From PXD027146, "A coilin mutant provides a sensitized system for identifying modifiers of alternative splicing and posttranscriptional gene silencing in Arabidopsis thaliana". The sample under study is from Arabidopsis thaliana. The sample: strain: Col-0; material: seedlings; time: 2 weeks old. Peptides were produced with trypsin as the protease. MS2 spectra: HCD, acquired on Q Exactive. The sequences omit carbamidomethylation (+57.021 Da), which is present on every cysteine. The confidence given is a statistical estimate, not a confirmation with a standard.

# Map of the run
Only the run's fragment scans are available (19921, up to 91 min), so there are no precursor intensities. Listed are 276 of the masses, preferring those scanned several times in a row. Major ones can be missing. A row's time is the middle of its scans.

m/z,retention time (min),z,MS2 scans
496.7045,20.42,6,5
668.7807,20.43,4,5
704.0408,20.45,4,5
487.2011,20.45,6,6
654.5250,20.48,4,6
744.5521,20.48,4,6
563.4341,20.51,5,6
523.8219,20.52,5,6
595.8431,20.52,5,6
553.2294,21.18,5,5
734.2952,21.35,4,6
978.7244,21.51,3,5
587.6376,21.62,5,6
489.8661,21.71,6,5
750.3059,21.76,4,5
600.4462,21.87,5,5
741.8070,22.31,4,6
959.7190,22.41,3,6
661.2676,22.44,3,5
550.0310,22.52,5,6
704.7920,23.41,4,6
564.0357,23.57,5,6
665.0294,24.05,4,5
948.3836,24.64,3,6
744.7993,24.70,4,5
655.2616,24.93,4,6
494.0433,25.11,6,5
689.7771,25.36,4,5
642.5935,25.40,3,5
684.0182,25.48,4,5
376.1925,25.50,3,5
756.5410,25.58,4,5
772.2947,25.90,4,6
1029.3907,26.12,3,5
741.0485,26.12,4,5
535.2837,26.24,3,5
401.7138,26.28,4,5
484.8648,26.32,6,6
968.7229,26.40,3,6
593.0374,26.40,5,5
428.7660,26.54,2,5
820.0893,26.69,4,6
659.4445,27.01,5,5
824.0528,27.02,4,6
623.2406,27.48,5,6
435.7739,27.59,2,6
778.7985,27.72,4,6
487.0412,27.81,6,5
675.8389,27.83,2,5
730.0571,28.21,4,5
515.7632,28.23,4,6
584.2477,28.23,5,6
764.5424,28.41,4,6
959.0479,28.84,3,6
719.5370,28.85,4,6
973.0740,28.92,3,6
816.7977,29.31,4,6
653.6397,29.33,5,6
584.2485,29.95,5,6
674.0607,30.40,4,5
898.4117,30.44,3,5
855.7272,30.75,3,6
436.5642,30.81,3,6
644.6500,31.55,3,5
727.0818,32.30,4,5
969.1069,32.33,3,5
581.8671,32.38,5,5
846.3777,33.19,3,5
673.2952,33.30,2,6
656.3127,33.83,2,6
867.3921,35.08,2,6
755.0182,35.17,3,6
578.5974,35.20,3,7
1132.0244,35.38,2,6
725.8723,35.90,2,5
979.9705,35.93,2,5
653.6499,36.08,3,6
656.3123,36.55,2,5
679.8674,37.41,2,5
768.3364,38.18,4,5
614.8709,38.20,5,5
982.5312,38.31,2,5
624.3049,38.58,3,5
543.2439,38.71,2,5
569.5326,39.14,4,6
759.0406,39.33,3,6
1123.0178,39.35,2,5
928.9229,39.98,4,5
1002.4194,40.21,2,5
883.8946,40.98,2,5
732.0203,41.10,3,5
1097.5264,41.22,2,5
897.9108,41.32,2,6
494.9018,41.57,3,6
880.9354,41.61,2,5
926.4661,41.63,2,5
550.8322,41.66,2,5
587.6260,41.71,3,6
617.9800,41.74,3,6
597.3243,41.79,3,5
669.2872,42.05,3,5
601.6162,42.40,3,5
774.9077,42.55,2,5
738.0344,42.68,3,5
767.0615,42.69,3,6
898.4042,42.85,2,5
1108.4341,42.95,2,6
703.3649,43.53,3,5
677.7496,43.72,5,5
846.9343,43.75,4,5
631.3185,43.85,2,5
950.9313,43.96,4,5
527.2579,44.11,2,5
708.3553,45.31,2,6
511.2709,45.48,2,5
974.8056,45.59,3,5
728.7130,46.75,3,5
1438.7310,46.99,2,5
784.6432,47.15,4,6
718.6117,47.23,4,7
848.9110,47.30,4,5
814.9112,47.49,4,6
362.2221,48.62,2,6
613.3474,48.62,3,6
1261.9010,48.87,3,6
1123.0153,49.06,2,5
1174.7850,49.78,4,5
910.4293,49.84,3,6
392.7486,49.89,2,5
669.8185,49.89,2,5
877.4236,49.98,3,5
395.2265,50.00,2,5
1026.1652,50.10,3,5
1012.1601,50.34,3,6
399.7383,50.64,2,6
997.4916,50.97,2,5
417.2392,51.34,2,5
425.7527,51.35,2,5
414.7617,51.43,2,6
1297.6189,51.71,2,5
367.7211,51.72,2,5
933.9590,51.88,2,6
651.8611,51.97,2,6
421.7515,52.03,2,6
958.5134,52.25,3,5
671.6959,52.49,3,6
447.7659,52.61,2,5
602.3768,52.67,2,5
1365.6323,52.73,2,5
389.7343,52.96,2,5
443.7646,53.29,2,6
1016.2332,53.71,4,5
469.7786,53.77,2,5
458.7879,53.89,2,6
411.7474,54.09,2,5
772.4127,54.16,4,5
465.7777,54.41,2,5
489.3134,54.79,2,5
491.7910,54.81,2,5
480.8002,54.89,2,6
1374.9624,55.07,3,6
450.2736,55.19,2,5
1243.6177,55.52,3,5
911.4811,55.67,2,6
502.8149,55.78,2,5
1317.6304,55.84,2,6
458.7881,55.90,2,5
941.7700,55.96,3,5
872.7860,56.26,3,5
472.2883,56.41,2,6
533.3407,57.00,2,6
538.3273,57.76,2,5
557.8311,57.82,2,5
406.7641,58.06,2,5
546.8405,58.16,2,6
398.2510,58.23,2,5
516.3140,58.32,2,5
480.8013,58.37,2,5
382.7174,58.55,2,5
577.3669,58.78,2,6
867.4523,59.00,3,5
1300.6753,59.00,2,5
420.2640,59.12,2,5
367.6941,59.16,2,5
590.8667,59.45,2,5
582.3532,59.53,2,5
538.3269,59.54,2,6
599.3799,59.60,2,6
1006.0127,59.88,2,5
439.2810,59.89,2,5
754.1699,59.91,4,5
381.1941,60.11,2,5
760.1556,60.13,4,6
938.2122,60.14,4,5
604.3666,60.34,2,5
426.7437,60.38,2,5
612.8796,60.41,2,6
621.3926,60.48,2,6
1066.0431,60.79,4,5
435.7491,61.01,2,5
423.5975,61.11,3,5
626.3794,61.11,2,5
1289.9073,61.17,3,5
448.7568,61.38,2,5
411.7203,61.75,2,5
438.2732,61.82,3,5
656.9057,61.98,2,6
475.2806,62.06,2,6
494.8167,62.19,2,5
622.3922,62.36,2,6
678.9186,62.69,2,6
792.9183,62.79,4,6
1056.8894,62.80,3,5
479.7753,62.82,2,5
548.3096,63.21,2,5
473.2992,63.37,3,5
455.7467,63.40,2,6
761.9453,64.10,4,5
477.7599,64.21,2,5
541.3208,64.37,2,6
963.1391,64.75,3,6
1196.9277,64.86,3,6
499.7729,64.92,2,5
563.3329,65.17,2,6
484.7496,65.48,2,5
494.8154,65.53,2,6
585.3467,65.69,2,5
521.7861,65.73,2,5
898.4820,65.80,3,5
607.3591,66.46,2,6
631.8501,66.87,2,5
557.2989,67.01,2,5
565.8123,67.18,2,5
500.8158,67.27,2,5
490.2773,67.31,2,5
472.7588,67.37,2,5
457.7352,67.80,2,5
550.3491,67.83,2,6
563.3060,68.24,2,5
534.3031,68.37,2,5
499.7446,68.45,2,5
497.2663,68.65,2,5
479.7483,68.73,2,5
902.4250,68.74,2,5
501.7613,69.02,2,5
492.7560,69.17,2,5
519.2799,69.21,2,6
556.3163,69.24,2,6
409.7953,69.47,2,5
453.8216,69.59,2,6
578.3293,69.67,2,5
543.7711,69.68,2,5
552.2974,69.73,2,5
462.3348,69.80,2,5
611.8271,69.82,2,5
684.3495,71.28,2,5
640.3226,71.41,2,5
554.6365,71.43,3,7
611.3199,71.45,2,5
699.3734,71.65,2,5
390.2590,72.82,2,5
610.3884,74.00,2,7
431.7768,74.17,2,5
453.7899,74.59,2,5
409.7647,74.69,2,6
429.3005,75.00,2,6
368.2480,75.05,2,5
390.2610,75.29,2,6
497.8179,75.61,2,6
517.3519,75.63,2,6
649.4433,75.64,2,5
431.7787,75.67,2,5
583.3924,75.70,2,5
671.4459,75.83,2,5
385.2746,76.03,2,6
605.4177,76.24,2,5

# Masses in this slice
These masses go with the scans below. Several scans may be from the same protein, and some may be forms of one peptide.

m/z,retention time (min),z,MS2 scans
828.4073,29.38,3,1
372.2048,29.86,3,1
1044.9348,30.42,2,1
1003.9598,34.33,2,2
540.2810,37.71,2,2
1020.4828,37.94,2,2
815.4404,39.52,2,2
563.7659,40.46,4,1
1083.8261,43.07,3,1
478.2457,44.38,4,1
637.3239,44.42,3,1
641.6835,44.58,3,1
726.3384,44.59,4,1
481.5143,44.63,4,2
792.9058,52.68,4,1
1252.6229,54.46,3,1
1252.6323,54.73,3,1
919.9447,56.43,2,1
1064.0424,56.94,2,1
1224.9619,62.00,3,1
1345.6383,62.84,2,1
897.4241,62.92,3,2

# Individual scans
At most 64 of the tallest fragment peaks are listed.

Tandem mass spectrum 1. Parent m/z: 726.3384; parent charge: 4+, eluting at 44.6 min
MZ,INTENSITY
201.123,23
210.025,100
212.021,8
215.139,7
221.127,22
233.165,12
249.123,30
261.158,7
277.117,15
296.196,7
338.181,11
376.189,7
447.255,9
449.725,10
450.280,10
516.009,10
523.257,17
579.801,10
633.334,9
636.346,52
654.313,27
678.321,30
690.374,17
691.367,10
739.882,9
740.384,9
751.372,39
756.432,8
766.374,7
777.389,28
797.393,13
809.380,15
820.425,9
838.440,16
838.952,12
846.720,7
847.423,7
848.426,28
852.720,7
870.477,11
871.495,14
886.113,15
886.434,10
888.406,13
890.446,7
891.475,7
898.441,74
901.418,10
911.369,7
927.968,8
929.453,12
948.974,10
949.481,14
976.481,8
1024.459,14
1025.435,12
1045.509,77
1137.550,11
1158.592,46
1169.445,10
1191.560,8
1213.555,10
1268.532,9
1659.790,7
Potential peptides:
  VTFEGSSEDYKESDAVLFFDGEKFR 0.90
From: hypothetical protein (At1g71080, A0A178WMK6)
Ions assigned: b2 201.123, y6^2+ 376.189, y7^2+ 449.725, y3 450.280, y8^2+ 523.257, y9^2+ 579.801, y5 636.346, y6 751.372, y21^3+ 809.380, y7 898.441, y23^3+ 901.418, y8 1045.509, y9 1158.592, y21^2+ 1213.555, y14 1659.790

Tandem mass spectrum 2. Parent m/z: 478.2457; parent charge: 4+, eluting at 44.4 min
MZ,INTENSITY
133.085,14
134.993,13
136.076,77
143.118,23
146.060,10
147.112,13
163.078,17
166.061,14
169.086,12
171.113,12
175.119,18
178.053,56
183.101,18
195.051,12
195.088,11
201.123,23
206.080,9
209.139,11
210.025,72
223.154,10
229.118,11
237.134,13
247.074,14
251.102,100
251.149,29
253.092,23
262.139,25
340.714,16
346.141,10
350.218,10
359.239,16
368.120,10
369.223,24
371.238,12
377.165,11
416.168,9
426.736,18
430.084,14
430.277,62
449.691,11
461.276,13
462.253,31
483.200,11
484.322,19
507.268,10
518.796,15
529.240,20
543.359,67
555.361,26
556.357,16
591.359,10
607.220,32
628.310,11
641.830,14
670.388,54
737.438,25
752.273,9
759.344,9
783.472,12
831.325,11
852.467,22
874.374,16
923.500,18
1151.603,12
Potential peptides:
  DYIHVMDLADGHIAALR 0.99
From: UDP-glucose 4-epimerase 2 (UGE2, Q9T0A7) (or a close relative)
Ions assigned: Imm-Y 136.076, y1 175.119, int(GH) 195.088, int(DL-CO) 201.123, int(HV-CO) 209.139, int(IH-CO) 223.154, int(DL) 229.118, int(HV) 237.134, int(MD) 247.074, a2 251.102, int(IH) 251.149, y6^2+ 340.714, int(VMD) 346.141, int(IHV) 350.218, y3 359.239, y7^2+ 369.223, y8^2+ 426.736, y4 430.277, y9^2+ 462.253, int(HVMD) 483.200, y10^2+ 518.796, b4 529.240, y5 543.359, b5 628.310, y12^2+ 641.830, y7 737.438, b6 759.344, y8 852.467, b7 874.374, y9 923.500, y11 1151.603

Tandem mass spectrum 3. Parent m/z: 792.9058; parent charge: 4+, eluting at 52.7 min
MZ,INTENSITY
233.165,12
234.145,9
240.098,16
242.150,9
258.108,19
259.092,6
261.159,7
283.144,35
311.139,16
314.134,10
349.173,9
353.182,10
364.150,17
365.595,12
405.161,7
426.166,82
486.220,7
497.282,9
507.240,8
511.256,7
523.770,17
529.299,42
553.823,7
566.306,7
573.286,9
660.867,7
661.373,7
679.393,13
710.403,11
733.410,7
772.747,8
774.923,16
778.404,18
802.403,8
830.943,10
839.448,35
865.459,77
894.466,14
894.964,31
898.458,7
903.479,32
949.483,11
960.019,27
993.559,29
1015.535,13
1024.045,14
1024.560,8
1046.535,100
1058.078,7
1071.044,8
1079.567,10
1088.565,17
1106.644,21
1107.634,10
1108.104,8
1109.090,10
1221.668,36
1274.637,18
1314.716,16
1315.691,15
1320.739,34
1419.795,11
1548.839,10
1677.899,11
Potential peptides:
  SEFLAGDSFTLADLHHLPAIHYLLGTDSK 0.90
From: Glutathione S-transferase F8, chloroplastic (GSTF8, Q96266)
Ions assigned: y2 234.145, y3 349.173, b3 364.150, y5 507.240, y7 733.410, y9-H2O 1015.535, y20^2+ 1108.104, y12 1314.716
Apparently also in the isolation window: TTEQLQEEVVDLKGELFMLR, 3+, precursor 793.41. Ions: b5 573.286, y5 679.393, y7 865.459, y8 993.559, y9 1106.644, y10 1221.668, y11 1320.739, y12 1419.795, y13 1548.839, y14 1677.899

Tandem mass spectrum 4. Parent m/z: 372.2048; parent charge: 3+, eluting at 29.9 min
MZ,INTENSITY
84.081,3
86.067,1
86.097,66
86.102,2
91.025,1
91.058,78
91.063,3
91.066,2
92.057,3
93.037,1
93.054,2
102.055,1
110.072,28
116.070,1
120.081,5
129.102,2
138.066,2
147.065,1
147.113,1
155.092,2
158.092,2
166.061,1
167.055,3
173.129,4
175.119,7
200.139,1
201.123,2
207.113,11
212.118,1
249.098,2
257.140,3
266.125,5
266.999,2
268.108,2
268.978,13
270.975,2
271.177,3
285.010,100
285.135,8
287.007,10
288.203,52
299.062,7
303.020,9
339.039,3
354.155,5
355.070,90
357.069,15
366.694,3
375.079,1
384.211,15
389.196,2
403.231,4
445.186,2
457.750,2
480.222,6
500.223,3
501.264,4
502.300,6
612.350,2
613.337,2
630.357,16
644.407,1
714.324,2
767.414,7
Potential peptides:
  LSFHQVDLR 0.99
From: UDP-glucose 4-epimerase 2 (UGE2, Q9T0A7) (or a close relative)
Ions assigned: Imm-L/I 86.097, Imm-H 110.072, Imm-F 120.081, y1-NH3 158.092, a2 173.129, y1 175.119, b2 201.123, y2-NH3 271.177, y2 288.203, y6^2+ 384.211, y3 403.231, y7^2+ 457.750, int(HQVD) 480.222, int(SFHQ) 500.223, y8^2+ 501.264, y4 502.300, y5-H2O 612.350, y5-NH3 613.337, y5 630.357, y6 767.414

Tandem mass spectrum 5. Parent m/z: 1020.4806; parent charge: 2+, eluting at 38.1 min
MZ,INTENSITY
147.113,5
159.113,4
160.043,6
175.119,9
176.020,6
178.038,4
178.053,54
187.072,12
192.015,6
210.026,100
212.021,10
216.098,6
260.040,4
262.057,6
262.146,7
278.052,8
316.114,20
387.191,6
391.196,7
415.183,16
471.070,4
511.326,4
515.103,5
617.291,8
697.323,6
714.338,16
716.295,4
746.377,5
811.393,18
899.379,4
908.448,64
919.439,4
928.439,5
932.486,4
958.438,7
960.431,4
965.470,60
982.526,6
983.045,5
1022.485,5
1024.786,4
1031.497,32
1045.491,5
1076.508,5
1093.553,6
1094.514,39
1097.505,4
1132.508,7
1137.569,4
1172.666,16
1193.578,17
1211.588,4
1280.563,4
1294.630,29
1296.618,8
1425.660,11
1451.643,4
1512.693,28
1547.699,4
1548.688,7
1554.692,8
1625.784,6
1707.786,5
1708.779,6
Potential peptides:
  GEEVISMTVEGPPPPEESR 0.99
From: Small nuclear ribonucleoprotein-associated protein (At4g20440, A0A384KCA8)
Ions assigned: y1 175.119, b2 187.072, b3 316.114, a4 387.191, y3 391.196, b4 415.183, y5 617.291, y6-NH3 697.323, y6 714.338, y7 811.393, y8 908.448, b9-H2O 928.439, y9 965.470, y10-H2O 1076.508, y10 1094.514, b11 1132.508, y11 1193.578, y12 1294.630, y13 1425.660, y14 1512.693, y15 1625.784

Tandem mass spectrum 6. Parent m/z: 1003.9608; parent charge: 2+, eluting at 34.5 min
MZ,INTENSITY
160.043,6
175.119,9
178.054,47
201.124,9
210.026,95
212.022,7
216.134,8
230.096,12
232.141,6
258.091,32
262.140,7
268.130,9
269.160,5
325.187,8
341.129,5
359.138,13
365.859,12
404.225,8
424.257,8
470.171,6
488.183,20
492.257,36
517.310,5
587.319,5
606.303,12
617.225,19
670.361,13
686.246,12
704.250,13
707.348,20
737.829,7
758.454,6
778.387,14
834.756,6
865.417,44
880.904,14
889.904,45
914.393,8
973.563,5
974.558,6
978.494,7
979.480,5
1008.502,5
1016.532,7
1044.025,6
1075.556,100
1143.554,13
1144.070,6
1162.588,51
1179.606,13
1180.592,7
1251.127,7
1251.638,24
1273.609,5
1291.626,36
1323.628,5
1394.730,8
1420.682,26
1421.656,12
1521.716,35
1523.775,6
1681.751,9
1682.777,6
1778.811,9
Potential peptides:
  EVPCTEESPISATNPYGR 0.99
From: UDP-glucose 4-epimerase 2 (UGE2, Q9T0A7)
Ions assigned: y1 175.119, a2 201.124, int(PC-CO) 230.096, y2 232.141, int(PC) 258.091, int(PCT-H2O) 341.129, int(PCT) 359.138, int(PCTE) 488.183, y4 492.257, y5 606.303, int(PCTEE) 617.225, y6 707.348, y7 778.387, y8 865.417, y16-H2O^2+ 880.904, y16^2+ 889.904, y9 978.494, y10 1075.556, y11 1162.588, y12-H2O 1273.609, y12 1291.626, y13 1420.682, y14 1521.716, y15 1681.751, y16 1778.811

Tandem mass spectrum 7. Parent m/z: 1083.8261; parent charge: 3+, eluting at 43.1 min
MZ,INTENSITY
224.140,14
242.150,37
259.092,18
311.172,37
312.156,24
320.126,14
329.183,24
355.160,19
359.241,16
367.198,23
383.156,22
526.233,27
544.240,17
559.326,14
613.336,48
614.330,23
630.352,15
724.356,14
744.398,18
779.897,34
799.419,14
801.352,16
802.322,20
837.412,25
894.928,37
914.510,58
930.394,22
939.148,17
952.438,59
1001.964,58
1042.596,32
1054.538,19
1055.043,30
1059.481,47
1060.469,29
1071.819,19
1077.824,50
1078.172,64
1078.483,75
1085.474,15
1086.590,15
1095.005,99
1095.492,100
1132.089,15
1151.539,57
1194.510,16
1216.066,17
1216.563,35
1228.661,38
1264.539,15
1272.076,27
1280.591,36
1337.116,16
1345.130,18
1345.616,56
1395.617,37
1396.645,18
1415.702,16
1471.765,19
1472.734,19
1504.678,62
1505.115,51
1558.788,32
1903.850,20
Potential peptides:
  QLSMTEEEIADVDDDSGGEGEKGLNAAEALR 0.99
From: hypothetical protein (At1g71080, A0A178WMK6)
Ions assigned: b2-H2O 224.140, b2 242.150, int(EE) 259.092, b3-H2O 311.172, b3-NH3 312.156, int(SMT) 320.126, b3 329.183, y3 359.241, b5-NH3 544.240, y5 559.326, y6-NH3 613.336, y6 630.352, y7 744.398, y16^2+ 779.897, b7-H2O 801.352, b7-NH3 802.322, y17^2+ 837.412, y18^2+ 894.928, y9 914.510, b8-H2O 930.394, y19^2+ 952.438, y20^2+ 1001.964, y10 1042.596, y21^2+ 1059.481, p-H2O^3+ 1077.824, p-NH3^3+ 1078.172, y22^2+ 1095.005, y23^2+ 1151.539, y24^2+ 1216.066, y24^2+ iso1 1216.563, y12 1228.661, y25-NH3^2+ 1272.076, y25^2+ 1280.591, y26^2+ 1345.130, y27^2+ 1395.617, y15 1471.765, y29^2+ 1504.678, y16 1558.788, y19 1903.850

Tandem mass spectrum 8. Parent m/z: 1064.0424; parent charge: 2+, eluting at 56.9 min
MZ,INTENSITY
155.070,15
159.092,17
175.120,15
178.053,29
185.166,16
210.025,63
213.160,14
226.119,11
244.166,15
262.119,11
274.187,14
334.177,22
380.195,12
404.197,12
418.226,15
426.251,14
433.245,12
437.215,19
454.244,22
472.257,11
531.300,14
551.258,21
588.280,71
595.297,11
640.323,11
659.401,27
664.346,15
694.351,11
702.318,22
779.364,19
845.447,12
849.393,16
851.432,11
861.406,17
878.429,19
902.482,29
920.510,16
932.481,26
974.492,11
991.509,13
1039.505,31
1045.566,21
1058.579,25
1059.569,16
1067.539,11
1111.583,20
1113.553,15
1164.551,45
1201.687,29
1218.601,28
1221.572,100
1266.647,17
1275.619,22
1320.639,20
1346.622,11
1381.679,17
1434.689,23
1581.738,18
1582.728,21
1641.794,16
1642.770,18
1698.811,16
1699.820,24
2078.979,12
Potential peptides:
  LVYGLFNVGPFAFNPSCPK 0.99
From: Non-classical arabinogalactan protein 31 (AGP31, Q9FZA2)
Ions assigned: a2 185.166, b2 213.160, y2 244.166, int(YGL) 334.177, y3 404.197, b4 433.245, y5 588.280, y6 702.318, y7 849.393, y10 1164.551, y11 1221.572, y12 1320.639, y13 1434.689, y14 1581.738, y14 iso1 1582.728
Apparently also in the isolation window: WPLGWPVGAFPGPQGPYYCGVGADKIWGR, 3+, precursor 1063.53. Ions: y1 175.120, b4 454.244, y4 531.300, b5 640.323, y5 659.401, y8 902.482, y10 1058.579, y11 1218.601, y14 1641.794, y15 1698.811

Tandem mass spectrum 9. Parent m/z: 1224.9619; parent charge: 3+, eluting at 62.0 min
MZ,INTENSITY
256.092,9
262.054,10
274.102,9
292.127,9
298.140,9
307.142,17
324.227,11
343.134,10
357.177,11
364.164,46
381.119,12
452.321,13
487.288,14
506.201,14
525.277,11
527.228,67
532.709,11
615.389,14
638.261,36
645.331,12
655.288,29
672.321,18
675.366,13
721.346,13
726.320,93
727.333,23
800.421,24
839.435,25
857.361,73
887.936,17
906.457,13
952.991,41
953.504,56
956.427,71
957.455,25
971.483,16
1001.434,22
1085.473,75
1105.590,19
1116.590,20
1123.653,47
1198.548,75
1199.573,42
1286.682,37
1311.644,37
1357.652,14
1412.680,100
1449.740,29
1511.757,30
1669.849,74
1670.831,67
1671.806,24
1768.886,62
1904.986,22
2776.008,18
Potential peptides:
  AVGESVEKPLLYYNNNIVGTVTLLEVMAQYGCK 0.99
From: UDP-glucose 4-epimerase 2 (UGE2, Q9T0A7)
Ions assigned: int(GES-H2O) 256.092, int(GES) 274.102, int(QY) 292.127, y2 307.142, int(PLL) 324.227, int(NNN) 343.134, b4 357.177, y3 364.164, int(YGC) 381.119, int(KPLL) 452.321, int(PLLY) 487.288, int(YNNN) 506.201, y4 527.228, y5-NH3 638.261, y5 655.288, b7 672.321, y6 726.320, b8 800.421, b15^2+ 839.435, y7 857.361, b16-NH3^2+ 887.936, b17^2+ 952.991, y8 956.427, y9 1085.473, b11 1123.653, y10 1198.548, b12 1286.682, y11 1311.644, y12 1412.680, b13 1449.740, y13 1511.757, y15 1669.849, y16 1768.886, b17 1904.986

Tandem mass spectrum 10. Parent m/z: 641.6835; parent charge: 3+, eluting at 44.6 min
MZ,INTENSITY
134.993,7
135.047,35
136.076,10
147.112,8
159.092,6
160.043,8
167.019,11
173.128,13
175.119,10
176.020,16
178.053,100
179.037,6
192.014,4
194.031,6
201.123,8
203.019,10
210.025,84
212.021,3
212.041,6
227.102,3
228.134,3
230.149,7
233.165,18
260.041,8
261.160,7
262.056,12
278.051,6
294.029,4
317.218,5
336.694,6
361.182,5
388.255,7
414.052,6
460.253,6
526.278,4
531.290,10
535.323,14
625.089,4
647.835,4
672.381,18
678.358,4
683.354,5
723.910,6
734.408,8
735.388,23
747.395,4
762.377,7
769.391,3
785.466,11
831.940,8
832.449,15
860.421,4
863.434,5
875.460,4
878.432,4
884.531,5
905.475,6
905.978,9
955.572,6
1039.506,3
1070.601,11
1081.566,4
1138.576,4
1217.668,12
Potential peptides:
  IFSETKFDAVIHFAGLK 0.99
From: UDP-glucose 4-epimerase 2 (UGE2, Q9T0A7) (or a close relative)
Ions assigned: y1 147.112, a2 233.165, b2 261.160, y3 317.218, y6^2+ 336.694, y4 388.255, y5 535.323, y6 672.381, y13^2+ 723.910, y7 785.466, y15^2+ 831.940, y15^2+ iso1 832.449, y8 884.531, y16^2+ 905.475, y16^2+ iso1 905.978, y9 955.572, b9 1039.506, y10 1070.601, b10 1138.576, y11 1217.668
Apparently also in the isolation window: GNSGDQWSDLQGFAVADR, 3+, precursor 641.63. Ions: y1 175.119, y3 361.182, y4 460.253, y5 531.290, y6 678.358, y8 863.434

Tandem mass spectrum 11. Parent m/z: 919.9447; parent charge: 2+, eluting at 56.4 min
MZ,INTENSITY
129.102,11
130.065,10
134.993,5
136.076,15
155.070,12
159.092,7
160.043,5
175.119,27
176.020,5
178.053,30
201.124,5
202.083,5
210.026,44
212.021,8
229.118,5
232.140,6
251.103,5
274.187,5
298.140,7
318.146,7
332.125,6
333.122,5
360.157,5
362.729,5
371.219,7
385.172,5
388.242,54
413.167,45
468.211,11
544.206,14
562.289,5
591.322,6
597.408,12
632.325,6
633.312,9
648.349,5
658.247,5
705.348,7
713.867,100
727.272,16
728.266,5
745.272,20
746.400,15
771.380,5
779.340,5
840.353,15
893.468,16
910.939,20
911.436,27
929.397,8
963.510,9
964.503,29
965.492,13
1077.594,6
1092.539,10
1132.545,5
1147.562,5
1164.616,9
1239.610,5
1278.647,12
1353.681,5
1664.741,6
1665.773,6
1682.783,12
Potential peptides:
  [Gln->pyro-Glu]-QSVDMNSIAFLFDGRR 0.99
From: Small ubiquitin-related modifier 1 (SUMO1, P55852)
Ions assigned: y1 175.119, int(SI) 201.124, int(NS) 202.083, b3 298.140, int(MNS) 333.122, y3-NH3 371.219, a4 385.172, y3 388.242, b4 413.167, b5 544.206, y10^2+ 591.322, y5-H2O 632.325, y5-NH3 633.312, y11^2+ 648.349, b6 658.247, y12-NH3^2+ 705.348, y12^2+ 713.867, b7-H2O 727.272, b7-NH3 728.266, b7 745.272, y6-NH3 746.400, y13^2+ 771.380, b8-H2O 840.353, y7-NH3 893.468, p-H2O^2+ 910.939, p-NH3^2+ 911.436, b9 929.397, y8-H2O 963.510, y8-NH3 964.503, y9-NH3 1077.594, y10-NH3 1164.616, y11-NH3 1278.647

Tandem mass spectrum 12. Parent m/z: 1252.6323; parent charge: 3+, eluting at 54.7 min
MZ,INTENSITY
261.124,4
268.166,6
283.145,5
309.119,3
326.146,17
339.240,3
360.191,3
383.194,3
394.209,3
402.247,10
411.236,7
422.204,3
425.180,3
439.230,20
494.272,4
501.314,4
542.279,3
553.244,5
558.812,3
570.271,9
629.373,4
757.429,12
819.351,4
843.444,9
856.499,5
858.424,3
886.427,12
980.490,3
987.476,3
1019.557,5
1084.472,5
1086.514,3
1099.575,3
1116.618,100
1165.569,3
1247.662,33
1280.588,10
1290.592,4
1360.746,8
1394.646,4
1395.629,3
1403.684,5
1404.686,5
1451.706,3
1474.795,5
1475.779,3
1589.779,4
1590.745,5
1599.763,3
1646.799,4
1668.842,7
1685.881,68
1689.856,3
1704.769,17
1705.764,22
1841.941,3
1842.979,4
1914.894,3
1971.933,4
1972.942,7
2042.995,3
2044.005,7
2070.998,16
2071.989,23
Potential peptides:
  YFNPVGAHPSGYIGEDPLGVPNNLMPYVQQVAVGR 0.90
From: UDP-glucose 4-epimerase 2 (UGE2, Q9T0A7)
Ions assigned: int(PY) 261.124, int(PLG) 268.166, a2 283.145, int(PNN) 326.146, int(PYV) 360.191, int(DPLG) 383.194, y4 402.247, b3 425.180, int(PNNL) 439.230, y5 501.314, y10^2+ 558.812, int(PNNLM) 570.271, y6 629.373, y7 757.429, y15^2+ 843.444, y8 856.499, a8 858.424, b8 886.427, y9 1019.557, y10-NH3 1099.575, y10 1116.618, y11 1247.662, b12 1290.592, y12 1360.746, b13 1403.684, b13 iso1 1404.686, y13 1474.795, y15-NH3 1668.842, y15 1685.881, b16 1704.769, b16 iso1 1705.764, b18 1914.894, b19 1971.933, b19 iso1 1972.942, a20 2042.995, a20 iso1 2044.005, b20 2070.998, b20 iso1 2071.989

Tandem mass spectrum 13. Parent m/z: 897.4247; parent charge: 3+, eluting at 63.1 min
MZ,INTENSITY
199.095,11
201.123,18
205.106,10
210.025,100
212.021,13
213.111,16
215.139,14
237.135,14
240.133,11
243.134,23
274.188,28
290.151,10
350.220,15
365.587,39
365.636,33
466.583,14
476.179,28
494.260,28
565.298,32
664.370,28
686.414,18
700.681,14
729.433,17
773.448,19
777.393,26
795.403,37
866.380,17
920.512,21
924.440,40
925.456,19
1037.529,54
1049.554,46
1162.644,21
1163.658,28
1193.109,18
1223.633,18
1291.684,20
Potential peptides:
  ISCEVYNLGTGN[Deamidated]GTSVLEMVAAFEK 0.85
From: UDP-glucose 4-epimerase 2 (UGE2, Q9T0A7)
Ions assigned: b2 201.123, int(AAF) 290.151, int(SCEV) 476.179, y4 494.260, y5 565.298, y6 664.370, y15^2+ 777.393, y7 795.403, b7 866.380, y8 924.440, y9 1037.529, y11 1223.633

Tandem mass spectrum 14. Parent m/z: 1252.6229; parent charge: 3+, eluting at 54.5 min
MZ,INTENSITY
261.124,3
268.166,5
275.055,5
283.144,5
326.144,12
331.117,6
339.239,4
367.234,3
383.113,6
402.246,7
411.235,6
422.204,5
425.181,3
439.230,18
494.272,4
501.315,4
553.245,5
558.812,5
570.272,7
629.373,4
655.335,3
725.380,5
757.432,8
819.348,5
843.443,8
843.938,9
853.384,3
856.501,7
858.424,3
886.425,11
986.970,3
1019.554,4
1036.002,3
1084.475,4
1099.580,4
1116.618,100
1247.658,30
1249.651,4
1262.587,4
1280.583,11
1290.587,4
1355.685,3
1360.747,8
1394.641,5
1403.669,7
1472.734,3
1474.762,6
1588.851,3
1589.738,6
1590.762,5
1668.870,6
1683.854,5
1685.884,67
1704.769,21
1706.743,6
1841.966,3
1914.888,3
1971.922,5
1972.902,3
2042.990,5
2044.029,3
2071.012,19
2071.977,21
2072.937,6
Same precursor as scan 12 and at about the same time. Shared peaks include that scan's y8, y9, y10, y10^2+, y11, y12, y15 and y15^2+.
Potential peptides:
  YFNPVGAHPSGYIGEDPLGVPNNLMPYVQQVAVGR 0.99
From: UDP-glucose 4-epimerase 2 (UGE2, Q9T0A7)
Ions assigned: int(PY) 261.124, int(PLG) 268.166, a2 283.144, int(PNN) 326.144, int(PLGV) 367.234, y4 402.246, b3 425.181, int(PNNL) 439.230, y5 501.315, y10^2+ 558.812, int(PNNLM) 570.272, y6 629.373, y7 757.432, y15^2+ 843.443, y15^2+ iso1 843.938, y8 856.501, a8 858.424, b8 886.425, y9 1019.554, b20^2+ 1036.002, y10-NH3 1099.580, y10 1116.618, y11 1247.658, b12 1290.587, y12 1360.747, b13 1403.669, b15 1589.738, y15-NH3 1668.870, y15 1685.884, b16 1704.769, y17 1841.966, b18 1914.888, b19 1971.922, a20 2042.990, b20 2071.012

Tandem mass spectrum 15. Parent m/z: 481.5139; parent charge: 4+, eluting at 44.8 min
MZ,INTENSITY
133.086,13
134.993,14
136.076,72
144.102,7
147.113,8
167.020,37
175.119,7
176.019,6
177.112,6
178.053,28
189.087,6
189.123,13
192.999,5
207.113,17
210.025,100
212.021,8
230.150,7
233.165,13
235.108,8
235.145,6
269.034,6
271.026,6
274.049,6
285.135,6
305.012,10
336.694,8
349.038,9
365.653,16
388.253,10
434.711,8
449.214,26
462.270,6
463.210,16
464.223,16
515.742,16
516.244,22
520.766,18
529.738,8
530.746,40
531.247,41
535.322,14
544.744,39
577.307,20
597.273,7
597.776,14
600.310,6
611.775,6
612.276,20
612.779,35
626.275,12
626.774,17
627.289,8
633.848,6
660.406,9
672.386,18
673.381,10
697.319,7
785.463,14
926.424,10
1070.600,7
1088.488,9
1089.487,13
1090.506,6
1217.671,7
Same neutral mass as scan 10, in a different charge state and at about the same time. The peaks in common include scan 10's y1, y4, y5, y6, y6^2+, y7, y10 and y11.
Potential peptides:
  IFSETKFDAVIHFAGLK 0.90
From: UDP-glucose 4-epimerase 2 (UGE2, Q9T0A7) (or a close relative)
Ions assigned: y1 147.113, a2 233.165, y6^2+ 336.694, y4 388.253, y5 535.322, y6 672.386, y12^2+ 673.381, y7 785.463, y10 1070.600, y11 1217.671

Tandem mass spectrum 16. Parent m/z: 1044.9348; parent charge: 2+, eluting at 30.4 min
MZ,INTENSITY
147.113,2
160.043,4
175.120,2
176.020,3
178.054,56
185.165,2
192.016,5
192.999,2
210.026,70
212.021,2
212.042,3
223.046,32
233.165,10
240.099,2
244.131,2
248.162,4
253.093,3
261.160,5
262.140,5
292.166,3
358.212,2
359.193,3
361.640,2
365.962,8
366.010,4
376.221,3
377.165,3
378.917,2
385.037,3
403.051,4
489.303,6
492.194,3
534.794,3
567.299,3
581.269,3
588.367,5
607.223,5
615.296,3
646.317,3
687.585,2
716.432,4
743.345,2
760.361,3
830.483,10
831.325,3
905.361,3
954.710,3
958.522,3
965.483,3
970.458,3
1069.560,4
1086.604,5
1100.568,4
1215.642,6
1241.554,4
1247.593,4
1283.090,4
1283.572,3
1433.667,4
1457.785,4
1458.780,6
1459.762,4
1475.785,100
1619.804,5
Potential peptides: no reliable match

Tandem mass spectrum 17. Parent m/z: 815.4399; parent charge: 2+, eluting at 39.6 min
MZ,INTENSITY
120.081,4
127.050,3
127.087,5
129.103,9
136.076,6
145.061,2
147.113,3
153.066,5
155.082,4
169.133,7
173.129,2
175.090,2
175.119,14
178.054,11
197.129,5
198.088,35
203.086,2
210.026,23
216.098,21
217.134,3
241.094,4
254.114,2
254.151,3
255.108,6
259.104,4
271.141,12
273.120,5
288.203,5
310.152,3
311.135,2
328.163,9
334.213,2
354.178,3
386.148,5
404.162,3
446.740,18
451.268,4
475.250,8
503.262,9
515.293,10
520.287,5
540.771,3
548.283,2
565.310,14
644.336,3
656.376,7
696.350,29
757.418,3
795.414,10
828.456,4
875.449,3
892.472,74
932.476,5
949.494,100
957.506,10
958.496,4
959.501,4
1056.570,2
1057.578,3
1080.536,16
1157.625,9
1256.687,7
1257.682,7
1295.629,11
Potential peptides:
  GNSIVTVEALEPVGRS picked at isotope +2 0.90
From: Small nuclear ribonucleoprotein G (F24K9.17, Q9CAX7)
Ions assigned: b3-H2O 241.094, b3 259.104, b4-H2O 354.178, y5 515.293, y6 644.336, y7 757.418, y8 828.456, y9 957.506, y10 1056.570, y10 iso1 1057.578, y11 1157.625, y12 1256.687, y12 iso1 1257.682

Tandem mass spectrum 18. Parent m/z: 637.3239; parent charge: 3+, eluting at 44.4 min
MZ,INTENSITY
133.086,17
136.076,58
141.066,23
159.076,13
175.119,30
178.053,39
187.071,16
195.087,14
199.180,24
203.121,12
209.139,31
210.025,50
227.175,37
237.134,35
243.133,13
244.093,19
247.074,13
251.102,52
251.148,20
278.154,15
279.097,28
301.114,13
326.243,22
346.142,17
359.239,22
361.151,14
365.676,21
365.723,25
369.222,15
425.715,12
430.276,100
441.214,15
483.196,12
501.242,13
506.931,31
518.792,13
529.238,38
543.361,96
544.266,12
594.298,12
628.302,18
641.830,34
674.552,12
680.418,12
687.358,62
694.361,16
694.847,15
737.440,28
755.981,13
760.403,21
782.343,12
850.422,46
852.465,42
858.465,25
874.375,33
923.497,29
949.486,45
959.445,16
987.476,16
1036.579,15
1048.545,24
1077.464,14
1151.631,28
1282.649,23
The same neutral mass as scan 2, in a different charge state and at about the same time. Shared peaks include scan 2's y4, y5, y7, y7^2+, y8, y9, y10^2+ and y12^2+.
Potential peptides:
  DYIHVMDLADGHIAALR 0.99
From: UDP-glucose 4-epimerase 2 (UGE2, Q9T0A7) (or a close relative)
Ions assigned: Imm-Y 136.076, int(AD-CO) 159.076, y1 175.119, int(AD) 187.071, int(GH) 195.087, int(HV-CO) 209.139, int(HV) 237.134, int(ADG) 244.093, int(MD) 247.074, a2 251.102, int(IH) 251.148, b2 279.097, int(VMD) 346.142, y3 359.239, y7^2+ 369.222, y4 430.276, a4 501.242, y14^3+ 506.931, y10^2+ 518.792, b4 529.238, y5 543.361, b5 628.302, y12^2+ 641.830, y6 680.418, y7 737.440, y8 852.465, b7 874.375, y9 923.497, y10 1036.579, y12 1282.649
Apparently also in the isolation window: LLVVYPWTQR, 2+, precursor 637.87. Ions: b2 227.175, b3 326.243, y5 687.358, y6 850.422, y7 949.486

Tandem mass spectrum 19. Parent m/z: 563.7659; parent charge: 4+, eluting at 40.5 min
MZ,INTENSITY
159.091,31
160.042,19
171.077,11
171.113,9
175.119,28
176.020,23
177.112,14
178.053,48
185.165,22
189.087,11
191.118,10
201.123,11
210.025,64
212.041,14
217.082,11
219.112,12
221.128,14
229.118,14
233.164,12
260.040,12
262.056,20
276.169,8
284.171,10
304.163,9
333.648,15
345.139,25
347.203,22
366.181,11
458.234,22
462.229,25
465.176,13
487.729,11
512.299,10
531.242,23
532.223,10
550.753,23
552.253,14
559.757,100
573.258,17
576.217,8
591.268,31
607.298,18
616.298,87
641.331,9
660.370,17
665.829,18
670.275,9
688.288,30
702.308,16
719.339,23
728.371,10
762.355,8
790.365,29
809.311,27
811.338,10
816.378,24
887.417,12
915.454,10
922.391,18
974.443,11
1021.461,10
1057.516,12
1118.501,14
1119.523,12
Potential peptides:
  TDQWYDLVLGSSAKDDSSHK 0.99
From: hypothetical protein (At1g71080, A0A178WMK6)
Ions assigned: Imm-W 159.091, int(LG) 171.113, a2 189.087, int(DL-CO) 201.123, b2 217.082, int(DL) 229.118, y2 284.171, b3 345.139, y4 458.234, int(WYD) 465.176, y9^2+ 487.729, y10^2+ 531.242, y11-H2O^2+ 550.753, y11^2+ 559.757, y5 573.258, y12-H2O^2+ 607.298, y12^2+ 616.298, y13^2+ 665.829, y6-H2O 670.275, y6 688.288, b6 809.311, y7 816.378, y8 887.417, b7 922.391, y9 974.443, b8 1021.461, y11 1118.501

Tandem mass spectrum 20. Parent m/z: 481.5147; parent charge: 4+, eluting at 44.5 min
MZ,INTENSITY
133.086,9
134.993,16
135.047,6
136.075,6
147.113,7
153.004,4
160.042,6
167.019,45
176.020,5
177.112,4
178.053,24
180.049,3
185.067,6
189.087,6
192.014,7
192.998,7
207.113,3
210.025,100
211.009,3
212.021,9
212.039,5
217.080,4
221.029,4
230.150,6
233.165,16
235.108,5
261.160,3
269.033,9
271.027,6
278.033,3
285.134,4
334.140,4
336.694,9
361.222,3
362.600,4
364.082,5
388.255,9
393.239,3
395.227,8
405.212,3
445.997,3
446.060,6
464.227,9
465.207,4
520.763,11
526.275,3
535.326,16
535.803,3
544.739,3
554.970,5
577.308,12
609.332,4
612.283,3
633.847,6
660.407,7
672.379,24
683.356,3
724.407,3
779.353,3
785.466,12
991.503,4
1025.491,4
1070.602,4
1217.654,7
Same neutral mass as scan 10, in a different charge state and at about the same time. Shared peaks include that scan's y1, y4, y5, y6, y6^2+, y7, y10 and y11.
Potential peptides:
  IFSETKFDAVIHFAGLK 0.99
From: UDP-glucose 4-epimerase 2 (UGE2, Q9T0A7) (or a close relative)
Ions assigned: y1 147.113, a2 233.165, b2 261.160, int(FDA) 334.140, y6^2+ 336.694, y4 388.255, y7^2+ 393.239, y5 535.326, y10^2+ 535.803, y15^3+ 554.970, y11^2+ 609.332, y6 672.379, y7 785.466, y10 1070.602, y11 1217.654

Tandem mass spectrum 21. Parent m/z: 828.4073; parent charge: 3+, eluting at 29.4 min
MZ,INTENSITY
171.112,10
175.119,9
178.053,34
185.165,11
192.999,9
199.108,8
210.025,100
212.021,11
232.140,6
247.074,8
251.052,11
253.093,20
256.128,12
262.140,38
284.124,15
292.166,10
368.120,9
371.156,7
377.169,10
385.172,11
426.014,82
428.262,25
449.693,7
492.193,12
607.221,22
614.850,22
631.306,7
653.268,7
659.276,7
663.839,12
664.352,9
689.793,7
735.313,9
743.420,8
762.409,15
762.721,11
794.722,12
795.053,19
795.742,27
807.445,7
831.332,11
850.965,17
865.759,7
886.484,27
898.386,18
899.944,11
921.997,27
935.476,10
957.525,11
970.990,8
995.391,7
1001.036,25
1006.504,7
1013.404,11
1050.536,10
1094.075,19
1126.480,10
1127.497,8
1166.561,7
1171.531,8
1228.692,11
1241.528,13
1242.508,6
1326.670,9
Potential peptides:
  TPGESAAASQSAVPVEHRLS[Phospho]PVGR 0.90
From: hypothetical protein (At1g71080, A0A178WMK6)
Ions assigned: a2 171.112, y1 175.119, b2 199.108, y2 232.140, b3 256.128, int(PGE) 284.124, int(PGES) 371.156, b4 385.172, y4 428.262, y11-H3PO4^2+ 614.850, y11^2+ 663.839, y14-H3PO4^2+ 743.420, y23^3+ 794.722, y23^3+ iso1 795.053, p-H3PO4^3+ 795.742, y15-H3PO4^2+ 807.445, y16-H3PO4^2+ 850.965, y17-H3PO4^2+ 886.484, y16^2+ 899.944, y18-H3PO4^2+ 921.997, y17^2+ 935.476, y19-H3PO4^2+ 957.525, y18^2+ 970.990, y20-H3PO4^2+ 1001.036, y19^2+ 1006.504, y22-H3PO4^2+ 1094.075, y11-H3PO4 1228.692, y11 1326.670

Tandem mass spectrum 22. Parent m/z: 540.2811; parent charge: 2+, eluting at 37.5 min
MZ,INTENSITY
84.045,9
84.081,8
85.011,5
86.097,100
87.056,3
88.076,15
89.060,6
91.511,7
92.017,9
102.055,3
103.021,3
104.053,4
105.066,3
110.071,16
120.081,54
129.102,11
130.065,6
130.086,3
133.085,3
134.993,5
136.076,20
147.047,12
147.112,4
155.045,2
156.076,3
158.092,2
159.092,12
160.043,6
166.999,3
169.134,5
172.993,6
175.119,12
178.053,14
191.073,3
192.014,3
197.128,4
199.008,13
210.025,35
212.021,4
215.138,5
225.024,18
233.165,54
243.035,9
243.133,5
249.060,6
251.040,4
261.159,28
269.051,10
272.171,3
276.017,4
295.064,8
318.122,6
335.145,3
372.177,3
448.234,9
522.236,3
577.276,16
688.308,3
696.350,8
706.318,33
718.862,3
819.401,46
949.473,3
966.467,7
Potential peptides:
  LFIEEICR 0.99
From: UDP-glucose 4-epimerase 2 (UGE2, Q9T0A7) (or a close relative)
Ions assigned: Imm-E-H2O 84.045, Imm-L/I 86.097, Imm-E 102.055, Imm-F 120.081, y1-NH3 158.092, y1 175.119, int(IE-CO) 215.138, a2 233.165, int(IE) 243.133, b2 261.159, y2-NH3 318.122, y2 335.145, int(IEE) 372.177, y3 448.234, y4 577.276, y5-H2O 688.308, y5 706.318, y6 819.401, y7 966.467

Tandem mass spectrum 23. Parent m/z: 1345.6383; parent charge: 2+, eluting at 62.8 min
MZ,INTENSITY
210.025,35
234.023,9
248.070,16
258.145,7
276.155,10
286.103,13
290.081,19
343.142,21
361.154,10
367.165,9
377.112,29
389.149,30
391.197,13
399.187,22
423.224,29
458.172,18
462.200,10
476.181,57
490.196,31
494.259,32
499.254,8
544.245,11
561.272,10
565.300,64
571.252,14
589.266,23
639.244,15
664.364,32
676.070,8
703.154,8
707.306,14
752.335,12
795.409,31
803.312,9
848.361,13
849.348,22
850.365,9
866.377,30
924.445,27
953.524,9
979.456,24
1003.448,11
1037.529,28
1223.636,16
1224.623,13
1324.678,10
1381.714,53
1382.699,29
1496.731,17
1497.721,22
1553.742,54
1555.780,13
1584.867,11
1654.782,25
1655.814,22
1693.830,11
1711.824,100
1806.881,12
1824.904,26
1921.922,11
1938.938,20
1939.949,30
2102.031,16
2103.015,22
Same neutral mass as scan 13, at another charge and at about the same time. Shared peaks include that scan's b7, y4, y5, y6, y7, y8, y9 and y11.
Potential peptides:
  ISCEVYNLGTGN[Deamidated]GTSVLEMVAAFEK 0.98
From: UDP-glucose 4-epimerase 2 (UGE2, Q9T0A7)
Ions assigned: int(SC) 248.070, y2-H2O 258.145, y2 276.155, int(CE) 290.081, b3-H2O 343.142, b3 361.154, int(SCE) 377.112, int(CEV) 389.149, int(YNL) 391.197, y3 423.224, a4 462.200, int(SCEV) 476.181, b4 490.196, y4 494.259, a5 561.272, y5 565.300, b5-H2O 571.252, b5 589.266, y6 664.364, b6 752.335, y7 795.409, b7-H2O 848.361, b7-NH3 849.348, b7 866.377, y8 924.445, b8 979.456, y9 1037.529, y11 1223.636, y12 1324.678, y13 1381.714, y14 1496.731, y14 iso1 1497.721, y15 1553.742, y16 1654.782, y17-H2O 1693.830, y17 1711.824, y18-H2O 1806.881, y18 1824.904, y19-NH3 1921.922, y19 1938.938, y19 iso1 1939.949, y20 2102.031

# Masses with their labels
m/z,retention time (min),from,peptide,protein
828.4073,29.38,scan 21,TPGESAAASQSAVPVEHRLS[Phospho]PVGR,hypothetical protein (A0A178WMK6)
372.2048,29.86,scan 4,LSFHQVDLR,UGE2 (or a close relative)
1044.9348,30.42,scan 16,unknown,-
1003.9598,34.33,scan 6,EVPCTEESPISATNPYGR,UGE2
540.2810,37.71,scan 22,LFIEEICR,UGE2 (or a close relative)
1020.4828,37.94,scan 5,GEEVISMTVEGPPPPEESR,Small nuclear ribonucleoprotein-associated protein (A0A384KCA8)
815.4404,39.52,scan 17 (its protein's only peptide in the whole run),GNSIVTVEALEPVGRS picked at isotope +2,F24K9.17 (rests on one peptide)
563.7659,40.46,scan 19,TDQWYDLVLGSSAKDDSSHK,hypothetical protein (A0A178WMK6)
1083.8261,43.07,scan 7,QLSMTEEEIADVDDDSGGEGEKGLNAAEALR,hypothetical protein (A0A178WMK6)
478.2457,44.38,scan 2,DYIHVMDLADGHIAALR,UGE2 (or a close relative)
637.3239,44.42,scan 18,DYIHVMDLADGHIAALR,UGE2 (or a close relative)
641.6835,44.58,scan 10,IFSETKFDAVIHFAGLK,UGE2 (or a close relative)
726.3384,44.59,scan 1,VTFEGSSEDYKESDAVLFFDGEKFR,hypothetical protein (A0A178WMK6)
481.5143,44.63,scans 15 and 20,IFSETKFDAVIHFAGLK,UGE2 (or a close relative)
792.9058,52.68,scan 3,SEFLAGDSFTLADLHHLPAIHYLLGTDSK,GSTF8
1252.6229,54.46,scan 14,YFNPVGAHPSGYIGEDPLGVPNNLMPYVQQVAVGR,UGE2
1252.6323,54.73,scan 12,YFNPVGAHPSGYIGEDPLGVPNNLMPYVQQVAVGR,UGE2
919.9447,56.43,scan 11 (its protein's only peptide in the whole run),[Gln->pyro-Glu]-QSVDMNSIAFLFDGRR,SUMO1 (rests on one peptide)
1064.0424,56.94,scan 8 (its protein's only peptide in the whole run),LVYGLFNVGPFAFNPSCPK,AGP31 (rests on one peptide)
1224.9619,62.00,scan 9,AVGESVEKPLLYYNNNIVGTVTLLEVMAQYGCK,UGE2
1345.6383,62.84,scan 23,ISCEVYNLGTGN[Deamidated]GTSVLEMVAAFEK,UGE2
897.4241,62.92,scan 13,ISCEVYNLGTGN[Deamidated]GTSVLEMVAAFEK,UGE2

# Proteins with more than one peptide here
- Scans 1, 7, 19 and 21: 4 peptides of hypothetical protein (At1g71080, A0A178WMK6). These scans cover residues 15-34, 77-101, 117-140 and 231-261 of its 326 residues.
- Scans 2, 4, 6, 9, 10, 12, 13, 14, 15, 18, 20, 22 and 23: 8 peptides of UDP-glucose 4-epimerase 2 (UGE2, Q9T0A7). These scans cover residues 57-65, 73-122, 138-155, 158-165, 181-215, 236-252 and 259-283 of its 350 residues. 4 of the peptides could also come from a close relative.